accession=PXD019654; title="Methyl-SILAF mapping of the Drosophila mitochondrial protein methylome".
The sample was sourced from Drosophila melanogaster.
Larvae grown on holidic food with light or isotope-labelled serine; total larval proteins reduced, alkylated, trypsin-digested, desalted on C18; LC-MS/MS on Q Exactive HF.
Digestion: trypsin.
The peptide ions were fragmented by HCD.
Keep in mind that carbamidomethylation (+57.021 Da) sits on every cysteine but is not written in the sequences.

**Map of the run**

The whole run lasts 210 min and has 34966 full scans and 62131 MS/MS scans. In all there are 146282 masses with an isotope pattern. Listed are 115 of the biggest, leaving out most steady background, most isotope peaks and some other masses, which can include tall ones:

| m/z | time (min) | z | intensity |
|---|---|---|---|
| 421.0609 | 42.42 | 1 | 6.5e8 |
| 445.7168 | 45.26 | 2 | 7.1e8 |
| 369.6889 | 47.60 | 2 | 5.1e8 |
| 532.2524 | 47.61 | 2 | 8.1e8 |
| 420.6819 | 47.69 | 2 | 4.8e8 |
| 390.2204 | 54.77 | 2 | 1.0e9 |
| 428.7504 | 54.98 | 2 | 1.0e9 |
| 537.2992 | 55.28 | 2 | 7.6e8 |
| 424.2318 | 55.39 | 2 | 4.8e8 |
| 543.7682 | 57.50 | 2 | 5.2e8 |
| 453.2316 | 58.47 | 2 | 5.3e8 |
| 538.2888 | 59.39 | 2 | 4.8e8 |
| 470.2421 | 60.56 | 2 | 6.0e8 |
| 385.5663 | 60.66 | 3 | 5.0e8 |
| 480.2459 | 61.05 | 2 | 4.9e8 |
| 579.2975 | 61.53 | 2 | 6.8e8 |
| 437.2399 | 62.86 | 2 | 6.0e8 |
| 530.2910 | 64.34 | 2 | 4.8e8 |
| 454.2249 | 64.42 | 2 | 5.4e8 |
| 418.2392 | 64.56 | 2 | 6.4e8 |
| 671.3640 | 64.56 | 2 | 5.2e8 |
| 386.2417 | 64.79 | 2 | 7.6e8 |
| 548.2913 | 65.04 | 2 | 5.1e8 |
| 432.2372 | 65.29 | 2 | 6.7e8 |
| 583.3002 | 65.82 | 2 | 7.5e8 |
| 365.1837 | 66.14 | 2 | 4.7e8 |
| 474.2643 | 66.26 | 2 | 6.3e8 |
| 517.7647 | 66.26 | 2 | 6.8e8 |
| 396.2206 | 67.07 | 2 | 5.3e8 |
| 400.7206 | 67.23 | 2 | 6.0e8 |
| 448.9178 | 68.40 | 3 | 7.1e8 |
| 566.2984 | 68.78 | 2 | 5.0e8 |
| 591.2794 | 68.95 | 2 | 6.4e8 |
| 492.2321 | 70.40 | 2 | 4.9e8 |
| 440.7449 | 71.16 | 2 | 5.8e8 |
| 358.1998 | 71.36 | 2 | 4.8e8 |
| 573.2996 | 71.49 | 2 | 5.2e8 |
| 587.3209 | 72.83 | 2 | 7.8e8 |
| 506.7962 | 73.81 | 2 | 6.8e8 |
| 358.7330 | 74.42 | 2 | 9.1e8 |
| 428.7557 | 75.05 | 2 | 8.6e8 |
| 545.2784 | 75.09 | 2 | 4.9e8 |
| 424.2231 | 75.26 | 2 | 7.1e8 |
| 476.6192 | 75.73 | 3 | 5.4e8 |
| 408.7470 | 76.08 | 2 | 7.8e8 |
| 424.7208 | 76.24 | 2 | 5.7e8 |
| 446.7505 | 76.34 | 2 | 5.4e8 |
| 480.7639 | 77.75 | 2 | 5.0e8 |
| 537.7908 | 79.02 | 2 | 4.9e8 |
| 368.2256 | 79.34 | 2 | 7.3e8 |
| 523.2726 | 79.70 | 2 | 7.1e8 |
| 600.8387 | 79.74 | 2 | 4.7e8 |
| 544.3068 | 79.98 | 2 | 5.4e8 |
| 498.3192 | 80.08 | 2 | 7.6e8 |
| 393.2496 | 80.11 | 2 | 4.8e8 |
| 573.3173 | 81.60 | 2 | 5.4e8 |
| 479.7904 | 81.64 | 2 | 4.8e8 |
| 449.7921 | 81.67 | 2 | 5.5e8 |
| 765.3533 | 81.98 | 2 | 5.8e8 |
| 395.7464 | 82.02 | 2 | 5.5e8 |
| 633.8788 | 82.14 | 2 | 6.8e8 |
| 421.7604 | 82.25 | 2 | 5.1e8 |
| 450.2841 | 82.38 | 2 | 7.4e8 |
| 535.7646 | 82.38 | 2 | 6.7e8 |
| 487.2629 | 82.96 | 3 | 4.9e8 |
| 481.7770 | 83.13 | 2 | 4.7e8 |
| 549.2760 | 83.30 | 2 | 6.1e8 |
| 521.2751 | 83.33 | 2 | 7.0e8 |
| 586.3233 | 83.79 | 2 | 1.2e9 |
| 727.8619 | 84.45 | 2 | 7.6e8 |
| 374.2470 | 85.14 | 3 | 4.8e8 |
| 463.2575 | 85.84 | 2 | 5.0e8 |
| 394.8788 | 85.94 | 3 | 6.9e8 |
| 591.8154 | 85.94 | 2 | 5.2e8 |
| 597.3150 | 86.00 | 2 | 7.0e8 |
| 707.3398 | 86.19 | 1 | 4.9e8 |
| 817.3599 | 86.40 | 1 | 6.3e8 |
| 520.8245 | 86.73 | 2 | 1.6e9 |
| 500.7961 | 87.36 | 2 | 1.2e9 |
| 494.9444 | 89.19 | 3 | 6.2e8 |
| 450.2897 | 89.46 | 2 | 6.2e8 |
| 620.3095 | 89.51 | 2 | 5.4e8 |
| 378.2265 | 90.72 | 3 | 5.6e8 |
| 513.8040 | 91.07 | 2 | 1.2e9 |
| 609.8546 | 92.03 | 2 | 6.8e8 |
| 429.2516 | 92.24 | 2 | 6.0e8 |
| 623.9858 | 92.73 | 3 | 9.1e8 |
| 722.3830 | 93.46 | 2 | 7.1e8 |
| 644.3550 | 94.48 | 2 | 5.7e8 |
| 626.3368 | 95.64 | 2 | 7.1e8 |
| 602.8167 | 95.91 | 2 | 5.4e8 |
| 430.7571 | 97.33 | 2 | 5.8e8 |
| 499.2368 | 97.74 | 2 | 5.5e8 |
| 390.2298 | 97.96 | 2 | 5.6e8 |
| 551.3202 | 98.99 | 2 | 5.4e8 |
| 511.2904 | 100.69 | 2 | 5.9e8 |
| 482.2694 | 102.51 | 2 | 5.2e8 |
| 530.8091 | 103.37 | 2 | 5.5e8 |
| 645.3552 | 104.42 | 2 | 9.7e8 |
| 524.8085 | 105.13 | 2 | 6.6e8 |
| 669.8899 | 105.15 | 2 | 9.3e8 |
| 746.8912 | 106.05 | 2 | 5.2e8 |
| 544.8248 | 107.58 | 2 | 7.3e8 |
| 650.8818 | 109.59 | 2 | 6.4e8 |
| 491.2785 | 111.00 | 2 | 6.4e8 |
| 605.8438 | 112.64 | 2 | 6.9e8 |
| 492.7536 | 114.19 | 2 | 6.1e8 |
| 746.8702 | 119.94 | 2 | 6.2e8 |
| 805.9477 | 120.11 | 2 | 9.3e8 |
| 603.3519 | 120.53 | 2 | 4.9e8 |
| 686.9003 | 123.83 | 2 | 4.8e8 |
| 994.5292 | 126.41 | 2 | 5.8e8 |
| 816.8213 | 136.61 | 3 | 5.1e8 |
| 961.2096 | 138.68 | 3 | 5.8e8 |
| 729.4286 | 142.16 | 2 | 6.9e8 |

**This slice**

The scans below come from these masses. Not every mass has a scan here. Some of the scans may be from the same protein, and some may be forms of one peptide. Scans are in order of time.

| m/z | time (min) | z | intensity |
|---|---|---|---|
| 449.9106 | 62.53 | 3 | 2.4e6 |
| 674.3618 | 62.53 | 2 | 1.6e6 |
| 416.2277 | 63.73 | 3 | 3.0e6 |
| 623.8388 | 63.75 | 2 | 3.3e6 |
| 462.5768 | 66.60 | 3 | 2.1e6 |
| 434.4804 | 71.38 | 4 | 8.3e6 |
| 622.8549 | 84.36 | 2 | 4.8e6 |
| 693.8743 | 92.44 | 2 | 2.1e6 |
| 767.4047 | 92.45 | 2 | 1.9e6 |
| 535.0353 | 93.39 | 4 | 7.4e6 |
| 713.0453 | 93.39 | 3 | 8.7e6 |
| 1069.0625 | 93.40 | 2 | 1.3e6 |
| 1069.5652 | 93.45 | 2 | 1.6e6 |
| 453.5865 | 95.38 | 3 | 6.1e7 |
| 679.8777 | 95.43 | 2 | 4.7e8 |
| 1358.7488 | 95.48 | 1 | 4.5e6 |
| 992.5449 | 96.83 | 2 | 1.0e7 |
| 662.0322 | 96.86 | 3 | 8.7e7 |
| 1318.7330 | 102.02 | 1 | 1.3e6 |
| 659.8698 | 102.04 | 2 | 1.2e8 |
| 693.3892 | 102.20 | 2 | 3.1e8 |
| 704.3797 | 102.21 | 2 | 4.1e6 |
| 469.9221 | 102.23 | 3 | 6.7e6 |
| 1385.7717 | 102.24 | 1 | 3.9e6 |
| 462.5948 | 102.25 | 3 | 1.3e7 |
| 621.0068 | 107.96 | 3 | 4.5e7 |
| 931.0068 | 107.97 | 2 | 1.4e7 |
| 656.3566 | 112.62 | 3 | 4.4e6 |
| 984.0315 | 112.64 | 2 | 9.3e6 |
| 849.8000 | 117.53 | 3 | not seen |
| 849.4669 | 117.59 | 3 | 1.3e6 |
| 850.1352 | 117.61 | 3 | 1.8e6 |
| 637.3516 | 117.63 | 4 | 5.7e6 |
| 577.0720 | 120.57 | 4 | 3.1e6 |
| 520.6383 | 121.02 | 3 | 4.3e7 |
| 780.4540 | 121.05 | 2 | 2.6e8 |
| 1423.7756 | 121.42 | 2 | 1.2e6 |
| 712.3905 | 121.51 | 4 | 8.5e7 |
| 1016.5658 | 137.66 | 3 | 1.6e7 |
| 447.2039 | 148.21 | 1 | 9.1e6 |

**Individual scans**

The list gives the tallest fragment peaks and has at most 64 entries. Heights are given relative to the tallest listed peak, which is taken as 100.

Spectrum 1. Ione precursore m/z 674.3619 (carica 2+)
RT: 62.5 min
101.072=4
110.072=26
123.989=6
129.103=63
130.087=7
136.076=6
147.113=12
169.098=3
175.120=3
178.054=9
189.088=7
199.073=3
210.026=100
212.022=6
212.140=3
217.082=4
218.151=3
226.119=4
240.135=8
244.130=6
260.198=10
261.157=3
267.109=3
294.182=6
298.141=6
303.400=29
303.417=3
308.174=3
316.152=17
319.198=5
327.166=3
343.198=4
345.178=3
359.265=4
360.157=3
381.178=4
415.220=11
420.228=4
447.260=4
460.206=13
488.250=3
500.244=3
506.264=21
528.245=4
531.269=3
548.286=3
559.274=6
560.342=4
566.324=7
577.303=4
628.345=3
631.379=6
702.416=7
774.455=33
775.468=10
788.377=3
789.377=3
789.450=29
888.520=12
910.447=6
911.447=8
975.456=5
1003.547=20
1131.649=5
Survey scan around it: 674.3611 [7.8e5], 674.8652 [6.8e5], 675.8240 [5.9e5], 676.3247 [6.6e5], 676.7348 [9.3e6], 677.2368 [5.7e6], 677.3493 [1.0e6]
Peak labels: 147.113: y1, 218.151: y2, 319.198: y3, 447.260: y4, 560.342: y5, 631.379: y6, 702.416: y7, 789.450: y8, 888.520: y9, 1003.547: y10, 1131.649: y11, 566.324: y11++, 217.082: b2, 345.178: b3, 460.206: b4, 559.274: b5, 788.377: b8, 129.103: y1-H2O, 130.087: y1-NH3, 343.198: y7-NH3++, 199.073: b2-H2O, 327.166: b3-H2O, 506.264: b10-H2O++, 189.088: a2, 101.072: imm Q
Rank 1: SEKDVSAALQTAK
Posterior probability: 0.99

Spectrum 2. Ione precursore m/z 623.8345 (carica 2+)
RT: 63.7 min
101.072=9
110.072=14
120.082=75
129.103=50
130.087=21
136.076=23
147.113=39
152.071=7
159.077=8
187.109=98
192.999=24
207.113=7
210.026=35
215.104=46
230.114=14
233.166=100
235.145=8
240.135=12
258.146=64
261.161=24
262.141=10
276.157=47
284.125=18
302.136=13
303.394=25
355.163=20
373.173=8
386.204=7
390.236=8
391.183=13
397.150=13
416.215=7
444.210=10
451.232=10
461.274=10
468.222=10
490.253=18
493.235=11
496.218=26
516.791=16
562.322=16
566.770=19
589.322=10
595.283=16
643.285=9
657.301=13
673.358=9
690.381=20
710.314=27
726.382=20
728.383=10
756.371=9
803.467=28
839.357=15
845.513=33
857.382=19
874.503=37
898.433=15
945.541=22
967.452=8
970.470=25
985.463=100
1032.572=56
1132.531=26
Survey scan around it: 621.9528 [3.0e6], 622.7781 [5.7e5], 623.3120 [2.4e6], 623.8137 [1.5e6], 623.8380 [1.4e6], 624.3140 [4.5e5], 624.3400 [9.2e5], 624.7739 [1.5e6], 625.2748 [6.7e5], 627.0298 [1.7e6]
Peak labels: 147.113: y1, 262.141: y2, 390.236: y3, 461.274: y4, 562.322: y5, 690.381: y6, 803.467: y7, 874.503: y8, 945.541: y9, 1032.572: y10, 516.791: y10++, 215.104: b2, 302.136: b3, 373.173: b4, 444.210: b5, 129.103: y1-H2O, 130.087: y1-NH3, 673.358: y6-NH3, 284.125: b3-H2O, 355.163: b4-H2O, 187.109: a2, 416.215: a5, 230.114: SAA internal, 240.135: VSA-H2O internal, 258.146: VSA internal, 101.072: imm Q
Rank 1: DVSAALQTAKDK
Posterior probability: 0.90
Probable co-eluting peptide: IFSGDHVVDEK, charge 2, m/z 623.31; its peaks: 261.161: b2, 276.157: y2, 391.183: y3, 490.253: y4, 589.322: y5, 657.301: b6, 726.382: y6, 756.371: b7, 898.433: y8, 970.470: b9, 985.463: y9, 1132.531: y10

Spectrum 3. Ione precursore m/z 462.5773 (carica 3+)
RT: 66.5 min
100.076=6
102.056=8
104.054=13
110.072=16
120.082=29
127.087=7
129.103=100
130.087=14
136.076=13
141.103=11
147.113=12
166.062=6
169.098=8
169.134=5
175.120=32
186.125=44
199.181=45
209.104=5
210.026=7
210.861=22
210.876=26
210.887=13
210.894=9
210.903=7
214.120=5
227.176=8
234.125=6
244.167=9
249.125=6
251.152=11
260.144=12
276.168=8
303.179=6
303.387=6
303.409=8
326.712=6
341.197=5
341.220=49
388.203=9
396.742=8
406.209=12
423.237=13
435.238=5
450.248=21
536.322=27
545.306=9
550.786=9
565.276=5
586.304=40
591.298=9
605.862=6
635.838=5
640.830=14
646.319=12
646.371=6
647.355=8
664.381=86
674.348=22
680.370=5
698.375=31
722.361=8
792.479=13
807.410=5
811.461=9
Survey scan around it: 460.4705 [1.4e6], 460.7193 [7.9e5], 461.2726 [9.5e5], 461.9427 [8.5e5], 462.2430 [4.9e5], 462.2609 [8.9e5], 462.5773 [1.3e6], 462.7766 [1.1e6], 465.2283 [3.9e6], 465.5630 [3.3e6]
Peak labels: 175.120: y1, 303.179: y2, 450.248: y3, 565.276: y4, 807.410: y6, 550.786: y8++, 586.304: y9++, 635.838: y10++, 214.120: b2, 186.125: a2, 102.056: imm E, 110.072: imm H, 120.082: imm F
Rank 1: NVAHRLEDFQR picked at isotope +1
Posterior probability: 0.99

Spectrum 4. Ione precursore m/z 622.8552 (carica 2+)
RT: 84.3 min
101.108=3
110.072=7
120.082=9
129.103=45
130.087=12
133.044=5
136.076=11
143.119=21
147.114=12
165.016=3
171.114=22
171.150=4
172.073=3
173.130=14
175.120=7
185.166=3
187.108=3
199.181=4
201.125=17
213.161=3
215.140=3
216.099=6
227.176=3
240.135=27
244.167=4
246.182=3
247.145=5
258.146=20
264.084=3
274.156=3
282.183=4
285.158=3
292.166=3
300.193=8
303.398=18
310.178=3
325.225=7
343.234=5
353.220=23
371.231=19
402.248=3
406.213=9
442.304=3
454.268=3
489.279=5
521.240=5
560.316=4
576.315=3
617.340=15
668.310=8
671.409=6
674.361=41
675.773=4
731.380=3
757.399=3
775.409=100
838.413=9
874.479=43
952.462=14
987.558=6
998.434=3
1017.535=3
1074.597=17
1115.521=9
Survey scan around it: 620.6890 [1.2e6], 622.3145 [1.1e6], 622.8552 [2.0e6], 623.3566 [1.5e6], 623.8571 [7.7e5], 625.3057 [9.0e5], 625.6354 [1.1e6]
Peak labels: 175.120: y1, 402.248: y4, 489.279: y5, 560.316: y6, 617.340: y7, 674.361: y8, 775.409: y9, 874.479: y10, 987.558: y11, 1074.597: y12, 171.114: b2, 258.146: b3, 371.231: b4, 757.399: y9-H2O, 240.135: b3-H2O, 353.220: b4-H2O, 143.119: a2, 343.234: a4, 173.130: SL-CO internal, 185.166: LV-CO internal, 187.108: VS internal, 201.125: SL internal, 213.161: LV internal, 216.099: TGG internal, 282.183: VSL-H2O internal, 300.193: VSL internal
Rank 1: AVSLVTGGASGLGR
Posterior probability: 0.99

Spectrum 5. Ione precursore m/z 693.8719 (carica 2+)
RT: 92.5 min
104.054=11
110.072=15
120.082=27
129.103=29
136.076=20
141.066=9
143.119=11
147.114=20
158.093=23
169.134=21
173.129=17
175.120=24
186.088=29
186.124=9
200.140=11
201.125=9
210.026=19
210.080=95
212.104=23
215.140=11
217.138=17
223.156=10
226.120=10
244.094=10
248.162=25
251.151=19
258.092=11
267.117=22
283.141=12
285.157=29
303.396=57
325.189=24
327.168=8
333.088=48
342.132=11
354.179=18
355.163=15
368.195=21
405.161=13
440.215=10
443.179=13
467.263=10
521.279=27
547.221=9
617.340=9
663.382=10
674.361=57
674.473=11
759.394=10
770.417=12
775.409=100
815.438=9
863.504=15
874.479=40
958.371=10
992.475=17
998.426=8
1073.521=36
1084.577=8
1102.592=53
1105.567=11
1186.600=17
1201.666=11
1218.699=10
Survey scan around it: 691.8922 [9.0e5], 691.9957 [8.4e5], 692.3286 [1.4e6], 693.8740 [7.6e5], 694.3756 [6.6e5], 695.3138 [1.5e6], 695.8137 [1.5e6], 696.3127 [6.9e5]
Peak labels: none made
Rank 1: no peptide assigned

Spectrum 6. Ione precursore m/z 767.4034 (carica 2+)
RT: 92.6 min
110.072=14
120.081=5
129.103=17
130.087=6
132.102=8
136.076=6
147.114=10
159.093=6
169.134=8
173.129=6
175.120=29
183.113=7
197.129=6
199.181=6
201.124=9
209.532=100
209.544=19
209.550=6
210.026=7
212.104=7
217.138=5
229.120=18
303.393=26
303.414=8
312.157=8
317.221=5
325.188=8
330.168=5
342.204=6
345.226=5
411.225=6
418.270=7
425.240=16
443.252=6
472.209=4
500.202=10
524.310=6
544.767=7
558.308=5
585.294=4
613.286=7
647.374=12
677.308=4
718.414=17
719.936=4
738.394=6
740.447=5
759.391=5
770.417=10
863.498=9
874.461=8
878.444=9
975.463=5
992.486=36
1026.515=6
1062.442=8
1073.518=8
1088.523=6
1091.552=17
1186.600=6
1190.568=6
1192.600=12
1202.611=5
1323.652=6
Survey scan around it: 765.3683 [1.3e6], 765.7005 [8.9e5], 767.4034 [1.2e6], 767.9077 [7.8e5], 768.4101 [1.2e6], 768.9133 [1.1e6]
Peak labels: 147.114: y1, 317.221: y3, 418.270: y4, 647.374: y7, 718.414: y8, 878.444: y9, 992.486: y10, 1091.552: y11, 1192.600: y12, 229.120: b2, 342.204: b3, 443.252: b4, 129.103: y1-H2O, 130.087: y1-NH3, 975.463: y10-NH3, 425.240: b4-H2O, 524.310: b5-H2O, 201.124: a2, 312.157: DLT-H2O internal, 330.168: DLT internal
Rank 1: LDLTVNCAGTATAVK
Posterior probability: 0.99

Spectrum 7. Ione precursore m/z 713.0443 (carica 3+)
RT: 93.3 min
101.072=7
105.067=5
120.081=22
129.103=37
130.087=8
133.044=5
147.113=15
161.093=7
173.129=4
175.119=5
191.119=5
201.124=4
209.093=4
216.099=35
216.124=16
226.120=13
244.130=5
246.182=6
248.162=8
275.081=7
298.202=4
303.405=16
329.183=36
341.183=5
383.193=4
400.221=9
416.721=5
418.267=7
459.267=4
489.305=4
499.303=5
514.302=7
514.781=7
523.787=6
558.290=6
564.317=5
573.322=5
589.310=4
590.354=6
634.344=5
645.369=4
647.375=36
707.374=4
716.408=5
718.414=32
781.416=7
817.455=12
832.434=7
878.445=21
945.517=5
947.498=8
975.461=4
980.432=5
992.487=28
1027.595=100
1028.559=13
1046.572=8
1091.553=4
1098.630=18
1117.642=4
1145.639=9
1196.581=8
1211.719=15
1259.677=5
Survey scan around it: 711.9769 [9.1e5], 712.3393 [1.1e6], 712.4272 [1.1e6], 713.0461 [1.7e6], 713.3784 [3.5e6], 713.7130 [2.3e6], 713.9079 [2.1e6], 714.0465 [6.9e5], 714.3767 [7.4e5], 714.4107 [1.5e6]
Compared with scan 6, this peptide measures about 603.32 Da heavier. Shared peaks include that scan's y1, y4, y7, y8, y9, y10 and y11. Shifted by that mass: scan 6's b2 to 832.434 (b7 here), b3 to 945.517 (b8 here), b4 to 1046.572 (b9 here).
Peak labels: 147.113: y1, 246.182: y2, 418.267: y4, 489.305: y5, 590.354: y6, 647.375: y7, 718.414: y8, 878.445: y9, 992.487: y10, 1091.553: y11, 947.498: y18++, 244.130: b2, 832.434: b7, 416.721: b7++, 945.517: b8, 1046.572: b9, 523.787: b9++, 1145.639: b10, 573.322: b10++, 1259.677: b11, 129.103: y1-H2O, 130.087: y1-NH3, 201.124: y4-NH3++, 975.461: y10-NH3, 226.120: b2-H2O, 216.099: b4-NH3++, 1028.559: b9-H2O, 514.781: b9-H2O++, 564.317: b10-H2O++, 1117.642: a10, 707.374: p-NH3+++, 275.081: NC internal, 120.081: imm F, 133.044: imm C(cam)
Rank 1: DKFGRLDLTVNCAGTATAVK
Posterior probability: 0.99

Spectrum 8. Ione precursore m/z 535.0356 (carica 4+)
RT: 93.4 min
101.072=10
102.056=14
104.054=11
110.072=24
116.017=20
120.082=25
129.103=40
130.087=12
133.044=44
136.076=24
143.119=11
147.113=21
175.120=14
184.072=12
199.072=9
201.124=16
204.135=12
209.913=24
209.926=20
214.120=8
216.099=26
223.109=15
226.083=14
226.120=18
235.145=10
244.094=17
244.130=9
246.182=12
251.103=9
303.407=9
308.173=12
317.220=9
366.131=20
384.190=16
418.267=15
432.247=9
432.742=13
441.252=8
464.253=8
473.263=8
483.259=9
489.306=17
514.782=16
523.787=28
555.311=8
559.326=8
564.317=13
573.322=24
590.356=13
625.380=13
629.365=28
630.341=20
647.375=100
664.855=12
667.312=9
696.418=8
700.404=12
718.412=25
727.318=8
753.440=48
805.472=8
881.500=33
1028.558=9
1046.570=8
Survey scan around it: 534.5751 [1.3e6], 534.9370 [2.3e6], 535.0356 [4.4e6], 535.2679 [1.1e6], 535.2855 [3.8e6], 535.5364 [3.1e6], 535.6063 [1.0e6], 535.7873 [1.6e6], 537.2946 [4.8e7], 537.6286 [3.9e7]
Same neutral mass as scan 7, in a different charge state and at about the same time. The peaks in common include that scan's b10++, y1, y2, y4, y5, y6, y7 and y8.
Peak labels: 147.113: y1, 246.182: y2, 317.220: y3, 418.267: y4, 489.306: y5, 590.356: y6, 647.375: y7, 718.412: y8, 244.130: b2, 473.263: b8++, 1046.570: b9, 523.787: b9++, 573.322: b10++, 630.341: b11++, 129.103: y1-H2O, 130.087: y1-NH3, 201.124: y4-NH3++, 629.365: y7-H2O, 700.404: y8-H2O, 226.120: b2-H2O, 216.099: b4-NH3++, 1028.558: b9-H2O, 514.782: b9-H2O++, 564.317: b10-H2O++, 214.120: VN internal, 120.082: imm F, 133.044: imm C(cam)
Rank 1: DKFGRLDLTVNCAGTATAVK
Posterior probability: 0.99

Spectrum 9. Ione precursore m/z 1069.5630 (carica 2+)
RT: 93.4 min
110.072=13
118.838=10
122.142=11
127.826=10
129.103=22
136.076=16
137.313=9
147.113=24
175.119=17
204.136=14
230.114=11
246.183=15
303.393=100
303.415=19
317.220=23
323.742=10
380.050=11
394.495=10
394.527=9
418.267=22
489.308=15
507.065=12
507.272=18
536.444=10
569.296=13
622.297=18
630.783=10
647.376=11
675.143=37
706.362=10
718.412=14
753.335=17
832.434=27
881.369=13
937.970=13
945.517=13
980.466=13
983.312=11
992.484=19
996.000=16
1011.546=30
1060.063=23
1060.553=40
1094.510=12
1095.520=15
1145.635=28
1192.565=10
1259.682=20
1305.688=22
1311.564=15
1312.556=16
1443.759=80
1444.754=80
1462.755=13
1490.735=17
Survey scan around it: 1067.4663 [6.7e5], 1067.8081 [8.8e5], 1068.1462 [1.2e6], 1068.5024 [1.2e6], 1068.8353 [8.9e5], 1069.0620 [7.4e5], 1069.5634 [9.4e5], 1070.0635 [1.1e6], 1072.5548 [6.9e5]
Peak labels: 147.113: y1, 246.183: y2, 317.220: y3, 418.267: y4, 489.308: y5, 647.376: y7, 718.412: y8, 992.484: y10, 1305.688: y13, 1011.546: y19++, 832.434: b7, 945.517: b8, 1145.635: b10, 1259.682: b11, 1490.735: b13, 996.000: b19++, 129.103: y1-H2O, 937.970: b18-NH3++, 1462.755: a13, 1060.063: p-H2O++, 1060.553: p-NH3++, 230.114: AGT internal
Rank 1: DKFGRLDLTVNCAGTATAVK picked at isotope +1
Posterior probability: 0.99

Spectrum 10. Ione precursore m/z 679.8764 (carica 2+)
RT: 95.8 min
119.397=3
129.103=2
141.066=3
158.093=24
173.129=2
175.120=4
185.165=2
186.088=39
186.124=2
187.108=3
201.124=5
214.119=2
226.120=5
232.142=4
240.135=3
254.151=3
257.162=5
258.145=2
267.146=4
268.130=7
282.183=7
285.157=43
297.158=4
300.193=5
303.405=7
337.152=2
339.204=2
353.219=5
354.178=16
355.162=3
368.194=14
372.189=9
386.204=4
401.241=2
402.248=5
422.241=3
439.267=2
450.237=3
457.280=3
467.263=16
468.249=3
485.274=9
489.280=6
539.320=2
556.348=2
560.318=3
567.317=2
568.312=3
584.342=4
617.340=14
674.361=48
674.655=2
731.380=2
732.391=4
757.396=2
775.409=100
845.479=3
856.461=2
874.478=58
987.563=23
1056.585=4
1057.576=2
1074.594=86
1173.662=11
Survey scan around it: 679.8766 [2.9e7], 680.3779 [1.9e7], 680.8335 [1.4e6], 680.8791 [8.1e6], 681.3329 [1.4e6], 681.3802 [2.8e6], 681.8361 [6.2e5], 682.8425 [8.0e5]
Against scan 4, the neutral mass is about 114.04 Da heavier. Recurring here: that scan's y5, y6, y7, y8, y9, y10, y11 and y12. Shifted by that mass: scan 4's b2 to 285.157 (b3 here), b3 to 372.189 (b4 here), b4 to 485.274 (b5 here).
Peak labels: 175.120: y1, 232.142: y2, 402.248: y4, 489.280: y5, 560.318: y6, 617.340: y7, 674.361: y8, 775.409: y9, 874.478: y10, 987.563: y11, 1074.594: y12, 1173.662: y13, 186.088: b2, 285.157: b3, 372.189: b4, 485.274: b5, 584.342: b6, 757.396: y9-H2O, 856.461: y10-H2O, 1056.585: y12-H2O, 1057.576: y12-NH3, 267.146: b3-H2O, 268.130: b3-NH3, 354.178: b4-H2O, 355.162: b4-NH3, 467.263: b5-H2O, 468.249: b5-NH3, 567.317: b6-NH3, 158.093: a2, 257.162: a3, 457.280: a5, 556.348: a6, 173.129: SL-CO internal, 187.108: VS internal, 201.124: SL internal, 240.135: AVS-H2O internal, 258.145: AVS internal, 282.183: VSL-H2O internal, 300.193: VSL internal, 401.241: SLVT internal
Rank 1: NAVSLVTGGASGLGR
Posterior probability: 0.99

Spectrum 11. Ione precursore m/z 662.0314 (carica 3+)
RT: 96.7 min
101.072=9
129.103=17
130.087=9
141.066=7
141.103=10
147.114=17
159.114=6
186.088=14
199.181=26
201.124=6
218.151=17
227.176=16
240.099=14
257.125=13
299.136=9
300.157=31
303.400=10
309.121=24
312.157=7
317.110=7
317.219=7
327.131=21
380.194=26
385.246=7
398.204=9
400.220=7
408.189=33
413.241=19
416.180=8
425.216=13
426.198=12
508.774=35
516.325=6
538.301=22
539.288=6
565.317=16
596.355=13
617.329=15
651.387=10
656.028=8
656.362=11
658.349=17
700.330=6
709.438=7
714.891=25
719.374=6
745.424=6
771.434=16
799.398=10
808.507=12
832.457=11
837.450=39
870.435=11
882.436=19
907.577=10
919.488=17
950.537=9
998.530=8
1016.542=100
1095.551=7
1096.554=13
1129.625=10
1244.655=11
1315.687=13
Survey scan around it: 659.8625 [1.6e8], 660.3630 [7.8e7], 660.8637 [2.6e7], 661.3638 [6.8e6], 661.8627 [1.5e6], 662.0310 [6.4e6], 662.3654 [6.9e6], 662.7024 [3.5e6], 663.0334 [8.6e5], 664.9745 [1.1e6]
Peak labels: 147.114: y1, 218.151: y2, 317.219: y3, 159.114: y3++, 617.329: y6, 745.424: y7, 832.457: y8, 919.488: y9, 1016.542: y10, 508.774: y10++, 1129.625: y11, 565.317: y11++, 1244.655: y12, 1315.687: y13, 658.349: y13++, 714.891: y14++, 771.434: y15++, 186.088: b2, 257.125: b3, 129.103: y1-H2O, 130.087: y1-NH3, 201.124: y2-NH3, 998.530: y10-H2O, 240.099: b3-NH3, 327.131: b4-NH3, 425.216: b5-H2O, 426.198: b5-NH3, 538.301: b6-H2O, 539.288: b6-NH3, 651.387: b7-H2O, 837.450: b9-H2O, 950.537: b10-H2O, 101.072: a1, 656.028: p-H2O+++, 656.362: p-NH3+++, 199.181: IL-CO internal, 227.176: IL internal, 300.157: LAD internal, 400.220: PSSK internal, 413.241: ILAD internal
Rank 1: QGASVILADLPSSKGNEVAK
Posterior probability: 0.99

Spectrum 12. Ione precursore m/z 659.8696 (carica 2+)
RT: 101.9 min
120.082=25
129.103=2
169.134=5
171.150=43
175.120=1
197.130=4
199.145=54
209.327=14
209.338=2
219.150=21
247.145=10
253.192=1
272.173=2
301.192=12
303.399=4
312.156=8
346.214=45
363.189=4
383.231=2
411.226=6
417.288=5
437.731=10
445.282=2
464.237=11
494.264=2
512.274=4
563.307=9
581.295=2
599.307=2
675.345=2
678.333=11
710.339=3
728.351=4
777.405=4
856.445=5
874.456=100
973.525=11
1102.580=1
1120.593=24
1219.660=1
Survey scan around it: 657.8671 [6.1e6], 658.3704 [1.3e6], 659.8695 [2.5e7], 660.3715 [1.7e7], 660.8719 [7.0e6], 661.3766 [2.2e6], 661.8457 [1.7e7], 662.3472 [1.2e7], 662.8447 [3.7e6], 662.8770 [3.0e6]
Peak labels: 363.189: y3, 464.237: y4, 563.307: y5, 678.333: y6, 777.405: y7, 874.456: y8, 437.731: y8++, 973.525: y9, 1120.593: y10, 1219.660: y11, 199.145: b2, 346.214: b3, 445.282: b4, 129.103: y1-H2O, 856.445: y8-H2O, 1102.580: y10-H2O, 171.150: a2, 417.288: a4, 169.134: VP-CO internal, 197.130: VP internal, 219.150: VF-CO internal, 247.145: VF internal, 312.156: PVD internal, 411.226: VPVD internal, 512.274: PVDVT internal, 599.307: PVDVTS internal, 120.082: imm F
Rank 1: VVFVPVDVTSEK
Posterior probability: 0.99

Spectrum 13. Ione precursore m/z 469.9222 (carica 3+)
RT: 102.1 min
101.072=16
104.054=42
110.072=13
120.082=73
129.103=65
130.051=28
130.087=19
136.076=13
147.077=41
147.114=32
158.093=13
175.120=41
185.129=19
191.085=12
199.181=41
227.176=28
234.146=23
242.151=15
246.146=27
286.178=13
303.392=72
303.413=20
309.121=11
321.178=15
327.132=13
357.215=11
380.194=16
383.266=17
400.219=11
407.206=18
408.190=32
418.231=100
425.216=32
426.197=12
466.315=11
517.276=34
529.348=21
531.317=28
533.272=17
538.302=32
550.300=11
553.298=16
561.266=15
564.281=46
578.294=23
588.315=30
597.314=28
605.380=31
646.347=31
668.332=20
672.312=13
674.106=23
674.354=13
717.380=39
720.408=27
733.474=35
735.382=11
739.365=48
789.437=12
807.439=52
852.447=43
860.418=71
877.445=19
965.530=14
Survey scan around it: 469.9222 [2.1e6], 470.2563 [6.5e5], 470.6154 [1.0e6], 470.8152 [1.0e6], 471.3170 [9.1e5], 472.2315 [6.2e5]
Relative to scan 11, this peptide measures about 576.33 Da lighter. Recurring here: scan 11's y1. Shifted by that mass: scan 11's y12 to 668.332 (y6 here), y13 to 739.365 (y7 here).
Peak labels: 147.114: y1, 234.146: y2, 321.178: y3, 418.231: y4, 531.317: y5, 668.332: y6, 739.365: y7, 852.447: y8, 965.530: y9, 877.445: b9, 129.103: y1-H2O, 130.087: y1-NH3, 400.219: y4-H2O, 327.132: b4-NH3, 425.216: b5-H2O, 426.197: b5-NH3, 538.302: b6-H2O, 860.418: b9-NH3, 101.072: a1, 158.093: a2
Rank 1: QGASVILADLPSSK, carrying a sodium ion in place of a proton (+21.982 Da) at an undetermined site
Posterior probability: 0.90

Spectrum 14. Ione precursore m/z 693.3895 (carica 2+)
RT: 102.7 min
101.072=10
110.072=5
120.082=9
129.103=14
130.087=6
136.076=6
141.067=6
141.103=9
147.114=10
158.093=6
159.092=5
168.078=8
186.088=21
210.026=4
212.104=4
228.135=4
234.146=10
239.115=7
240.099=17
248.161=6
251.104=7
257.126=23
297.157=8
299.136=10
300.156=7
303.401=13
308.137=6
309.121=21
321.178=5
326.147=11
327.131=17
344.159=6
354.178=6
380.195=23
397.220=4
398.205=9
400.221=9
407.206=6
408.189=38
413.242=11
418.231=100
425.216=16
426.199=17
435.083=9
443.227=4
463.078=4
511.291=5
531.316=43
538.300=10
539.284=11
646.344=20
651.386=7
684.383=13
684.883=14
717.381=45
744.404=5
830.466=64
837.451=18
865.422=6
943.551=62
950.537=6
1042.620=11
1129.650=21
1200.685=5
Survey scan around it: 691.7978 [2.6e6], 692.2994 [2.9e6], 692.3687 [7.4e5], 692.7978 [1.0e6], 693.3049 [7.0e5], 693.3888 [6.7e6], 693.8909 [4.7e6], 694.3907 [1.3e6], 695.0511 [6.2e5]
Relative to scan 13, this peptide measures about 21.98 Da lighter. Shared peaks include scan 13's y1, y2, y3, y4 and y5. Moved by the same mass: that scan's y6 to 646.344, y7 to 717.381, y8 to 830.466, y9 to 943.551.
Peak labels: 147.114: y1, 234.146: y2, 321.178: y3, 418.231: y4, 531.316: y5, 646.344: y6, 717.381: y7, 830.466: y8, 943.551: y9, 1042.620: y10, 1129.650: y11, 1200.685: y12, 186.088: b2, 257.126: b3, 344.159: b4, 443.227: b5, 129.103: y1-H2O, 130.087: y1-NH3, 400.221: y4-H2O, 168.078: b2-H2O, 239.115: b3-H2O, 240.099: b3-NH3, 326.147: b4-H2O, 327.131: b4-NH3, 425.216: b5-H2O, 426.199: b5-NH3, 538.300: b6-H2O, 539.284: b6-NH3, 651.386: b7-H2O, 837.451: b9-H2O, 950.537: b10-H2O, 101.072: a1, 158.093: a2, 684.383: p-H2O++, 300.156: LAD internal, 413.242: ILAD internal, 684.883: p-H2O++ 13C
Rank 1: QGASVILADLPSSK
Posterior probability: 0.99

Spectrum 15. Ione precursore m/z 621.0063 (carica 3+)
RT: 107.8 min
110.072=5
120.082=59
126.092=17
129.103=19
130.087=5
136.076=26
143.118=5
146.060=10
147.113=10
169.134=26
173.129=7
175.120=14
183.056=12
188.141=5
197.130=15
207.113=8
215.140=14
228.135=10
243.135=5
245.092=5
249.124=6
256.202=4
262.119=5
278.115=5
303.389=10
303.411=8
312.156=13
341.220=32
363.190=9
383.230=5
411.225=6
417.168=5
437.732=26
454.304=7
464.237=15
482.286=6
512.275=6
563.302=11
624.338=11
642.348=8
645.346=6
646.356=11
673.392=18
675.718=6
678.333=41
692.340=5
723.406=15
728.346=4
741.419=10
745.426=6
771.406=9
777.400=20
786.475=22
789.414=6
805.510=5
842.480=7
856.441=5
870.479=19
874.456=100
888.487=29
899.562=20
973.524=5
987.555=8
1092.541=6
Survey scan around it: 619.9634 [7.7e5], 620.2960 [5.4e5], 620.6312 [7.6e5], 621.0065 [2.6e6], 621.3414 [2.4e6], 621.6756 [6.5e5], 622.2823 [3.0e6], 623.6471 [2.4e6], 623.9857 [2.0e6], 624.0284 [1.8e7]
Compared with scan 12, this peptide measures about 542.27 Da heavier. The peaks in common include scan 12's y3, y4, y5, y6, y7, y8, y8++ and y9. Shifted by that mass: scan 12's b2 to 741.419 (b7 here), b3 to 888.487 (b8 here), b4 to 987.555 (b9 here).
Peak labels: 147.113: y1, 363.190: y3, 464.237: y4, 563.302: y5, 678.333: y6, 777.400: y7, 874.456: y8, 437.732: y8++, 973.524: y9, 243.135: b2, 642.348: b6, 741.419: b7, 888.487: b8, 987.555: b9, 129.103: y1-H2O, 130.087: y1-NH3, 856.441: y8-H2O, 624.338: b6-H2O, 723.406: b7-H2O, 870.479: b8-H2O, 215.140: a2, 169.134: VP-CO internal, 197.130: VP internal, 312.156: PVD internal, 411.225: VPVD internal, 512.275: PVDVT internal, 120.082: imm F
Rank 1: ELGDKVVFVPVDVTSEK
Posterior probability: 0.99

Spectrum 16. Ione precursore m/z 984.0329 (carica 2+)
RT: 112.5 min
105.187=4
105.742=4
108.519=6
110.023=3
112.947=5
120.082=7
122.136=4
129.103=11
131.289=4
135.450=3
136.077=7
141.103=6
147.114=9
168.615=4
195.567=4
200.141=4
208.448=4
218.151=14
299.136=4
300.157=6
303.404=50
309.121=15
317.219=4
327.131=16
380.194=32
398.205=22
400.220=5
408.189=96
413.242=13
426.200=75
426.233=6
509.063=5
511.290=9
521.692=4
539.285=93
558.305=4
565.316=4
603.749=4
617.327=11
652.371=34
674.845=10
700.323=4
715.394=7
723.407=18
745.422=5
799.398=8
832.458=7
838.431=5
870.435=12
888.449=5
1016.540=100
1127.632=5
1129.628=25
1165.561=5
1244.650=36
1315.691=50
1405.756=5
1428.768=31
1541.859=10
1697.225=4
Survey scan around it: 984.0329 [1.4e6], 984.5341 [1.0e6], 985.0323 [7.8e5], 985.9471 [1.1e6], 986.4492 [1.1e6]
Compared with scan 11, this peptide measures about 17.02 Da lighter. The peaks in common include scan 11's y6, y7, y8, y10, y11, y11++, y12 and y13.
Peak labels: 147.114: y1, 218.151: y2, 317.219: y3, 617.327: y6, 745.422: y7, 832.458: y8, 1016.540: y10, 1129.628: y11, 565.316: y11++, 1244.650: y12, 1315.691: y13, 1428.768: y14, 1541.859: y15, 327.131: b4, 426.200: b5, 539.285: b6, 652.371: b7, 723.407: b8, 838.431: b9, 129.103: y1-H2O, 200.141: y2-H2O, 309.121: b4-H2O, 408.189: b5-H2O, 299.136: a4, 398.205: a5, 511.290: a6, 300.157: LAD internal, 400.220: PSSK internal, 413.242: ILAD internal
Rank 1: [Gln->pyro-Glu]-QGASVILADLPSSKGNEVAK
Posterior probability: 0.99

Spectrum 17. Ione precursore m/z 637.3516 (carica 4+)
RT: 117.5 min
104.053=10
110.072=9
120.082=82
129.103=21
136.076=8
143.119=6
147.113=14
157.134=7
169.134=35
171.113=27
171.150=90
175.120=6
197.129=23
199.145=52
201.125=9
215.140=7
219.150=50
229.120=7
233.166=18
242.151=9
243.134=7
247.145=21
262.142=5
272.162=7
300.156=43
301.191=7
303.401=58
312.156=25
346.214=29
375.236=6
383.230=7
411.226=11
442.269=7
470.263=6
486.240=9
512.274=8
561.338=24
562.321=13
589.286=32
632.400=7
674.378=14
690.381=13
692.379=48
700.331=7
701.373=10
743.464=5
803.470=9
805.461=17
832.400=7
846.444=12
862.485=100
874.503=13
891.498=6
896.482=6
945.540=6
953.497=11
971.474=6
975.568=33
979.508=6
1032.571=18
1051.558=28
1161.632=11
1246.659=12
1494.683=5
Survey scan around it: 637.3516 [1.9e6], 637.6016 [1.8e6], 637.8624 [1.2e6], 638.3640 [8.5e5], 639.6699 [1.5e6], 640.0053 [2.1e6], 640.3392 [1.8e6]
Against scan 12, this peptide measures about 1227.65 Da heavier. Shared peaks include scan 12's b2 and b3. Moved by the same mass, divided by the ion's charge: scan 12's y8++ to 1051.558 (y20++ here).
Peak labels: 147.113: y1, 262.142: y2, 562.321: y5, 690.381: y6, 803.470: y7, 874.503: y8, 945.540: y9, 1032.571: y10, 1246.659: y12, 846.444: y16++, 953.497: y18++, 1051.558: y20++, 701.373: y20+++, 199.145: b2, 346.214: b3, 129.103: y1-H2O, 171.150: a2, 312.156: PVD internal, 411.226: VPVD internal, 512.274: PVDVT internal, 120.082: imm F
Rank 1: VVFVPVDVTSEKDVSAALQTAKDK
Posterior probability: 0.99

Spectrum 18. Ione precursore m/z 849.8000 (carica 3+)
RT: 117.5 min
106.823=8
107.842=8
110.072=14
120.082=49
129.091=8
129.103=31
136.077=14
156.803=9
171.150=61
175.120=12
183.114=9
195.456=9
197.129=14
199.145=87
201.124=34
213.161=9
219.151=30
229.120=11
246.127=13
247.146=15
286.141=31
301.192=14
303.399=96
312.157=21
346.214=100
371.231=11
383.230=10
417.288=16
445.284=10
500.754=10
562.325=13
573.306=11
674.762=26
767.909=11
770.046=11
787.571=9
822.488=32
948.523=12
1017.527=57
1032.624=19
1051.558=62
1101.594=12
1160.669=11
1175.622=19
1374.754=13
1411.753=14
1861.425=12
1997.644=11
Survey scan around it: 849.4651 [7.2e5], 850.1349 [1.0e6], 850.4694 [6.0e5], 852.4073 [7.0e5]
Peak labels: 562.325: y5, 1374.754: y13, 1051.558: y20++, 199.145: b2, 346.214: b3, 445.284: b4, 129.103: y1-H2O, 171.150: a2, 417.288: a4, 312.157: PVD internal, 120.082: imm F
Rank 1: VVFVPVDVTSEKDVSAALQTAKDK picked at isotope +1
Posterior probability: 0.60
Other contenders: something unlisted (0.40)

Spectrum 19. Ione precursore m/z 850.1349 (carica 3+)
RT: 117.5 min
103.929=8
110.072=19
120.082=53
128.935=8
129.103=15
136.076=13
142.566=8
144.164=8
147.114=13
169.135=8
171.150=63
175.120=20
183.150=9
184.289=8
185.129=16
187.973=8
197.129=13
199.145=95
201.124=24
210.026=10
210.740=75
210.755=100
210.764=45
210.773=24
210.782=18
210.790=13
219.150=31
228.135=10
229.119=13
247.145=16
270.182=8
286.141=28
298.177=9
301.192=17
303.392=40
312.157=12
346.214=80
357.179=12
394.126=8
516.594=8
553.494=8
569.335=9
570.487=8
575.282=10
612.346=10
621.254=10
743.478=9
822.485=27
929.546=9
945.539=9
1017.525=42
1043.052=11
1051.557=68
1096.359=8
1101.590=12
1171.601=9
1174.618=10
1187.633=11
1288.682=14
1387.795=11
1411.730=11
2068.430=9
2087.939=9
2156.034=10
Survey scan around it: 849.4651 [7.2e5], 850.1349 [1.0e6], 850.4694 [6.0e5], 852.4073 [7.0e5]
Peak labels: 147.114: y1, 945.539: y9, 1051.557: y20++, 1174.618: y22++, 199.145: b2, 346.214: b3, 129.103: y1-H2O, 1043.052: y20-NH3++, 171.150: a2, 312.157: PVD internal, 120.082: imm F
Rank 1: VVFVPVDVTSEKDVSAALQTAKDK picked at isotope +2
Posterior probability: 0.60
Other contenders: something unlisted (0.40)

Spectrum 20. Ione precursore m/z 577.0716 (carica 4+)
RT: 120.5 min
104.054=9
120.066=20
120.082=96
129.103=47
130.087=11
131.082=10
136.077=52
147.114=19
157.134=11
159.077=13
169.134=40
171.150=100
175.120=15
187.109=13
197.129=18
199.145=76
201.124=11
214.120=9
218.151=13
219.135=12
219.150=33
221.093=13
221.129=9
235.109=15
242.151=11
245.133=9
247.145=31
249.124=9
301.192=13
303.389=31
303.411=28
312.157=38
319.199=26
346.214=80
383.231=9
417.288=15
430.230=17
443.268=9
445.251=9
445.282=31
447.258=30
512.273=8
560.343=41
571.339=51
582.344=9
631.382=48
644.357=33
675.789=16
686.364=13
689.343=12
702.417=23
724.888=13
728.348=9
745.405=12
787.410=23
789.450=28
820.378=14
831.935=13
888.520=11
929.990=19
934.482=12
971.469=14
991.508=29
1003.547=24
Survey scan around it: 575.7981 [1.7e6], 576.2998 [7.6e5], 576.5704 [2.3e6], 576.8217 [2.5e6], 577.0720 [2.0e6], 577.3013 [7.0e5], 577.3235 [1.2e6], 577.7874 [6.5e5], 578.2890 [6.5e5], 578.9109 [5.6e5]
Peak labels: 147.114: y1, 218.151: y2, 319.199: y3, 447.258: y4, 560.343: y5, 631.382: y6, 702.417: y7, 789.450: y8, 888.520: y9, 1003.547: y10, 724.888: y14++, 831.935: y16++, 929.990: y18++, 199.145: b2, 346.214: b3, 445.282: b4, 129.103: y1-H2O, 130.087: y1-NH3, 201.124: y2-NH3, 301.192: y3-H2O, 430.230: y4-NH3, 171.150: a2, 417.288: a4, 131.082: SA-CO internal, 159.077: SA internal, 169.134: VP-CO internal, 187.109: VS internal, 197.129: VP internal, 219.150: VF-CO internal, 242.151: LQ internal, 247.145: VF internal, 312.157: PVD internal, 443.268: VFVP internal, 512.273: PVDVT internal, 120.082: imm F
Rank 1: VVFVPVDVTSEKDVSAALQTAK picked at isotope +2
Posterior probability: 0.99

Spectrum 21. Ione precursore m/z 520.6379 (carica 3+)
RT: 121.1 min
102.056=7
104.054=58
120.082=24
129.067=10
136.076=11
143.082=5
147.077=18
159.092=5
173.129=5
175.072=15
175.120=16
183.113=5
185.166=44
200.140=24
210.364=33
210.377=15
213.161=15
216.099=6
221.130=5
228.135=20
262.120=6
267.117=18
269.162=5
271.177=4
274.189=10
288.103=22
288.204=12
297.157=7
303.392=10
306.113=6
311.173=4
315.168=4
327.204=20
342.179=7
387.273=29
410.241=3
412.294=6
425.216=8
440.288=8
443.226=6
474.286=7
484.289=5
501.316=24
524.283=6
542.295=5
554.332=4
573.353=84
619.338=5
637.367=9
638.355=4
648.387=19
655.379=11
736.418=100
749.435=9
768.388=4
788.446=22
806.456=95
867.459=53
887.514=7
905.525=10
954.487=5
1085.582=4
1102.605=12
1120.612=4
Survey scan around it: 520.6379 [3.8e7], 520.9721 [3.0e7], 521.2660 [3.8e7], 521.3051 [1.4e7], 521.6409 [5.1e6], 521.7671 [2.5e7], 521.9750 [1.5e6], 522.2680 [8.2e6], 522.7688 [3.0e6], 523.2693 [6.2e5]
Peak labels: 175.120: y1, 288.204: y2, 387.273: y3, 501.316: y4, 648.387: y5, 749.435: y6, 806.456: y7, 905.525: y8, 1120.612: y10, 213.161: b2, 327.204: b3, 440.288: b4, 554.332: b5, 655.379: b6, 271.177: y2-NH3, 484.289: y4-NH3, 788.446: y7-H2O, 887.514: y8-H2O, 1102.605: y10-H2O, 637.367: b6-H2O, 638.355: b6-NH3, 185.166: a2, 412.294: a4, 297.157: NTV-H2O internal, 315.168: NTV internal, 342.179: NIN internal, 443.226: NINT internal, 120.082: imm F
Rank 1: VININTVGTFNVIR
Posterior probability: 0.99
Probable co-eluting peptide: SSMYWLRV, charge 2, m/z 521.27; its peaks: 175.072: b2, 274.189: y2, 306.113: b3, 573.353: y4, 736.418: y5, 867.459: y6, 954.487: y7

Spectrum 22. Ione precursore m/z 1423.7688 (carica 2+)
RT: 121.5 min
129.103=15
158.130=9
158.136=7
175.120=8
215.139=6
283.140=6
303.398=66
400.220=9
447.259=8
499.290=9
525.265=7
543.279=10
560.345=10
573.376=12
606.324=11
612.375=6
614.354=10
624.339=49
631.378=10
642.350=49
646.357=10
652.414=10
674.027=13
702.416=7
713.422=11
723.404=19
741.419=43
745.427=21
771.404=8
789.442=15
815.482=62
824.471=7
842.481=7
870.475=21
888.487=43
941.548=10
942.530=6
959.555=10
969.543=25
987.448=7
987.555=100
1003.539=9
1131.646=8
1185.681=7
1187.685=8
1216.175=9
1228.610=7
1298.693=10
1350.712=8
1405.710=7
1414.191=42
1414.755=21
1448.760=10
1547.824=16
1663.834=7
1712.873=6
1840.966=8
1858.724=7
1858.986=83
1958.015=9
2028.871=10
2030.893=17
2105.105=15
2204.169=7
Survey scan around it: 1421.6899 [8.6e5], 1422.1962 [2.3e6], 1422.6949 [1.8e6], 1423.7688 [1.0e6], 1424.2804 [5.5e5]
Peak labels: 447.259: y4, 560.345: y5, 631.378: y6, 702.416: y7, 789.442: y8, 1003.539: y10, 1131.646: y11, 1448.760: y14, 1547.824: y15, 1858.986: y18, 2105.105: y20, 2204.169: y21, 1216.175: y23++, 543.279: b5, 642.350: b6, 741.419: b7, 888.487: b8, 987.555: b9, 1298.693: b12, 1958.015: b18, 129.103: y1-H2O, 614.354: y6-NH3, 1840.966: y18-H2O, 525.265: b5-H2O, 624.339: b6-H2O, 723.404: b7-H2O, 870.475: b8-H2O, 969.543: b9-H2O, 215.139: a2, 713.422: a7, 959.555: a9, 1414.755: p-NH3++, 400.220: GDKV internal
Rank 1: ELGDKVVFVPVDVTSEKDVSAALQTAK picked at isotope +1
Posterior probability: 0.99

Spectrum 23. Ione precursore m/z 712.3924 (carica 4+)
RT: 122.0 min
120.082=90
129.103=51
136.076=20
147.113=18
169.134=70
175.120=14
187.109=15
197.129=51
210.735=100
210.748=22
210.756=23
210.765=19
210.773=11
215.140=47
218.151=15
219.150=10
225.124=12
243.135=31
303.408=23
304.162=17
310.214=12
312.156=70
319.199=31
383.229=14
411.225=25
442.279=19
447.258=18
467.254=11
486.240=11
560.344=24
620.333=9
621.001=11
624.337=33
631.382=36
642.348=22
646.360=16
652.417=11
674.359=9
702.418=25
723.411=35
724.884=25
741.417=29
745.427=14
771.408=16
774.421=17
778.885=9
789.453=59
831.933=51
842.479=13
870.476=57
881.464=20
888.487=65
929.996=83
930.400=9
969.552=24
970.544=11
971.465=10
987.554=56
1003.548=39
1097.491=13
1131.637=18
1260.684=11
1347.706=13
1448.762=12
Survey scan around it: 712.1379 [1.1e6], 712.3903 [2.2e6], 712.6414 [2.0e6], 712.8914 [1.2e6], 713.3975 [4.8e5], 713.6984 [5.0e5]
Peak labels: 147.113: y1, 218.151: y2, 319.199: y3, 447.258: y4, 560.344: y5, 631.382: y6, 702.418: y7, 789.453: y8, 1003.548: y10, 1131.637: y11, 1260.684: y12, 1347.706: y13, 674.359: y13++, 1448.762: y14, 724.884: y14++, 774.421: y15++, 831.933: y16++, 881.464: y17++, 929.996: y18++, 620.333: y18+++, 243.135: b2, 642.348: b6, 741.417: b7, 888.487: b8, 987.554: b9, 129.103: y1-H2O, 225.124: b2-H2O, 624.337: b6-H2O, 723.411: b7-H2O, 870.476: b8-H2O, 969.552: b9-H2O, 215.140: a2, 169.134: VP-CO internal, 187.109: VS internal, 197.129: VP internal, 312.156: PVD internal, 411.225: VPVD internal, 120.082: imm F
Rank 1: ELGDKVVFVPVDVTSEKDVSAALQTAK picked at isotope +1
Posterior probability: 0.99

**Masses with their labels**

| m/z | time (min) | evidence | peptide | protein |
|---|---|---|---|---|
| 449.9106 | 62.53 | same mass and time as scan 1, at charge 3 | SEKDVSAALQTAK | scu |
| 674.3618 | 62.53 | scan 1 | SEKDVSAALQTAK | scu |
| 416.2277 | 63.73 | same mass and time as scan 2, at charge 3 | DVSAALQTAKDK | scu |
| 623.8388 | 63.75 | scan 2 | DVSAALQTAKDK | scu |
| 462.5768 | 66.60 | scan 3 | NVAHRLEDFQR picked at isotope +1 | scu |
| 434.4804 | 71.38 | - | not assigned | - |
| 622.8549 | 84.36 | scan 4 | AVSLVTGGASGLGR | scu |
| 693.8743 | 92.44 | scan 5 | not assigned | - |
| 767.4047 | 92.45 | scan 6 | LDLTVNCAGTATAVK | scu |
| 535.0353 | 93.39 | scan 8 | DKFGRLDLTVNCAGTATAVK | scu |
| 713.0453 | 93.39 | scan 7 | DKFGRLDLTVNCAGTATAVK | scu |
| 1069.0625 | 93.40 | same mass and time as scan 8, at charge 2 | DKFGRLDLTVNCAGTATAVK | scu |
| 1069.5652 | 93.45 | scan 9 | DKFGRLDLTVNCAGTATAVK picked at isotope +1 | scu |
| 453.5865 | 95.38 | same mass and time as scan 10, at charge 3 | NAVSLVTGGASGLGR | scu |
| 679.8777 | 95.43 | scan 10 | NAVSLVTGGASGLGR | scu |
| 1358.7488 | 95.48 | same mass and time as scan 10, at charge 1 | NAVSLVTGGASGLGR | scu |
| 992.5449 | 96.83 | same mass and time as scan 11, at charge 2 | QGASVILADLPSSKGNEVAK | scu |
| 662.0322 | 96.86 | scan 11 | QGASVILADLPSSKGNEVAK | scu |
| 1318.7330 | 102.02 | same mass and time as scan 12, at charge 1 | VVFVPVDVTSEK | scu |
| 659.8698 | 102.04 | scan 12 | VVFVPVDVTSEK | scu |
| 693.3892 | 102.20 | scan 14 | QGASVILADLPSSK | scu |
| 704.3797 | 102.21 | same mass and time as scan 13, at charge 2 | QGASVILADLPSSK with a sodium ion in place of a proton (+21.982 Da); the site is not settled | scu |
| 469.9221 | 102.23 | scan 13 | QGASVILADLPSSK + a sodium ion in place of a proton (+21.982 Da) (site open) | scu |
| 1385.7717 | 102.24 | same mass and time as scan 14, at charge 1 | QGASVILADLPSSK | scu |
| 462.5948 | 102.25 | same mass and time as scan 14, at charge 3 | QGASVILADLPSSK | scu |
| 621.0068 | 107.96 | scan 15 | ELGDKVVFVPVDVTSEK | scu |
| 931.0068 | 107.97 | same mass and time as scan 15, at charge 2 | ELGDKVVFVPVDVTSEK | scu |
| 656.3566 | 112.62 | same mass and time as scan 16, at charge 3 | [Gln->pyro-Glu]-QGASVILADLPSSKGNEVAK | scu |
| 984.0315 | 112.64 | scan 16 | [Gln->pyro-Glu]-QGASVILADLPSSKGNEVAK | scu |
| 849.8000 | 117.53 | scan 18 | VVFVPVDVTSEKDVSAALQTAKDK picked at isotope +1 (uncertain) | scu, if the peptide is right |
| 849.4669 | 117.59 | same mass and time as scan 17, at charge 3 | VVFVPVDVTSEKDVSAALQTAKDK | scu |
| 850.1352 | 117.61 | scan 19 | VVFVPVDVTSEKDVSAALQTAKDK picked at isotope +2 (uncertain) | scu, if the peptide is right |
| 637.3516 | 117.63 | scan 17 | VVFVPVDVTSEKDVSAALQTAKDK | scu |
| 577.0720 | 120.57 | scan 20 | VVFVPVDVTSEKDVSAALQTAK picked at isotope +2 | scu |
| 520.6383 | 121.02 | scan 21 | VININTVGTFNVIR | scu |
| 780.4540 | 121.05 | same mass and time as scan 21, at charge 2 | VININTVGTFNVIR | scu |
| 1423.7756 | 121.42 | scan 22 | ELGDKVVFVPVDVTSEKDVSAALQTAK picked at isotope +1 | scu |
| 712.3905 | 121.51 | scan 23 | ELGDKVVFVPVDVTSEKDVSAALQTAK picked at isotope +1 | scu |
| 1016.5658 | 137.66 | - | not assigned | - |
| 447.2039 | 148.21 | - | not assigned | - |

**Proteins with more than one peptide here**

- Scans 1, 2, 3, 4, 6, 7, 8, 9, 10, 11, 12, 13, 14, 15, 16, 17, 20, 21, 22 and 23: 15 peptides of 3-hydroxyacyl-CoA dehydrogenase type-2 (scu, O18404). These scans cover residues 4-18, 27-93 and 100-124 of its 255 residues. Scans 18 and 19 may belong here too.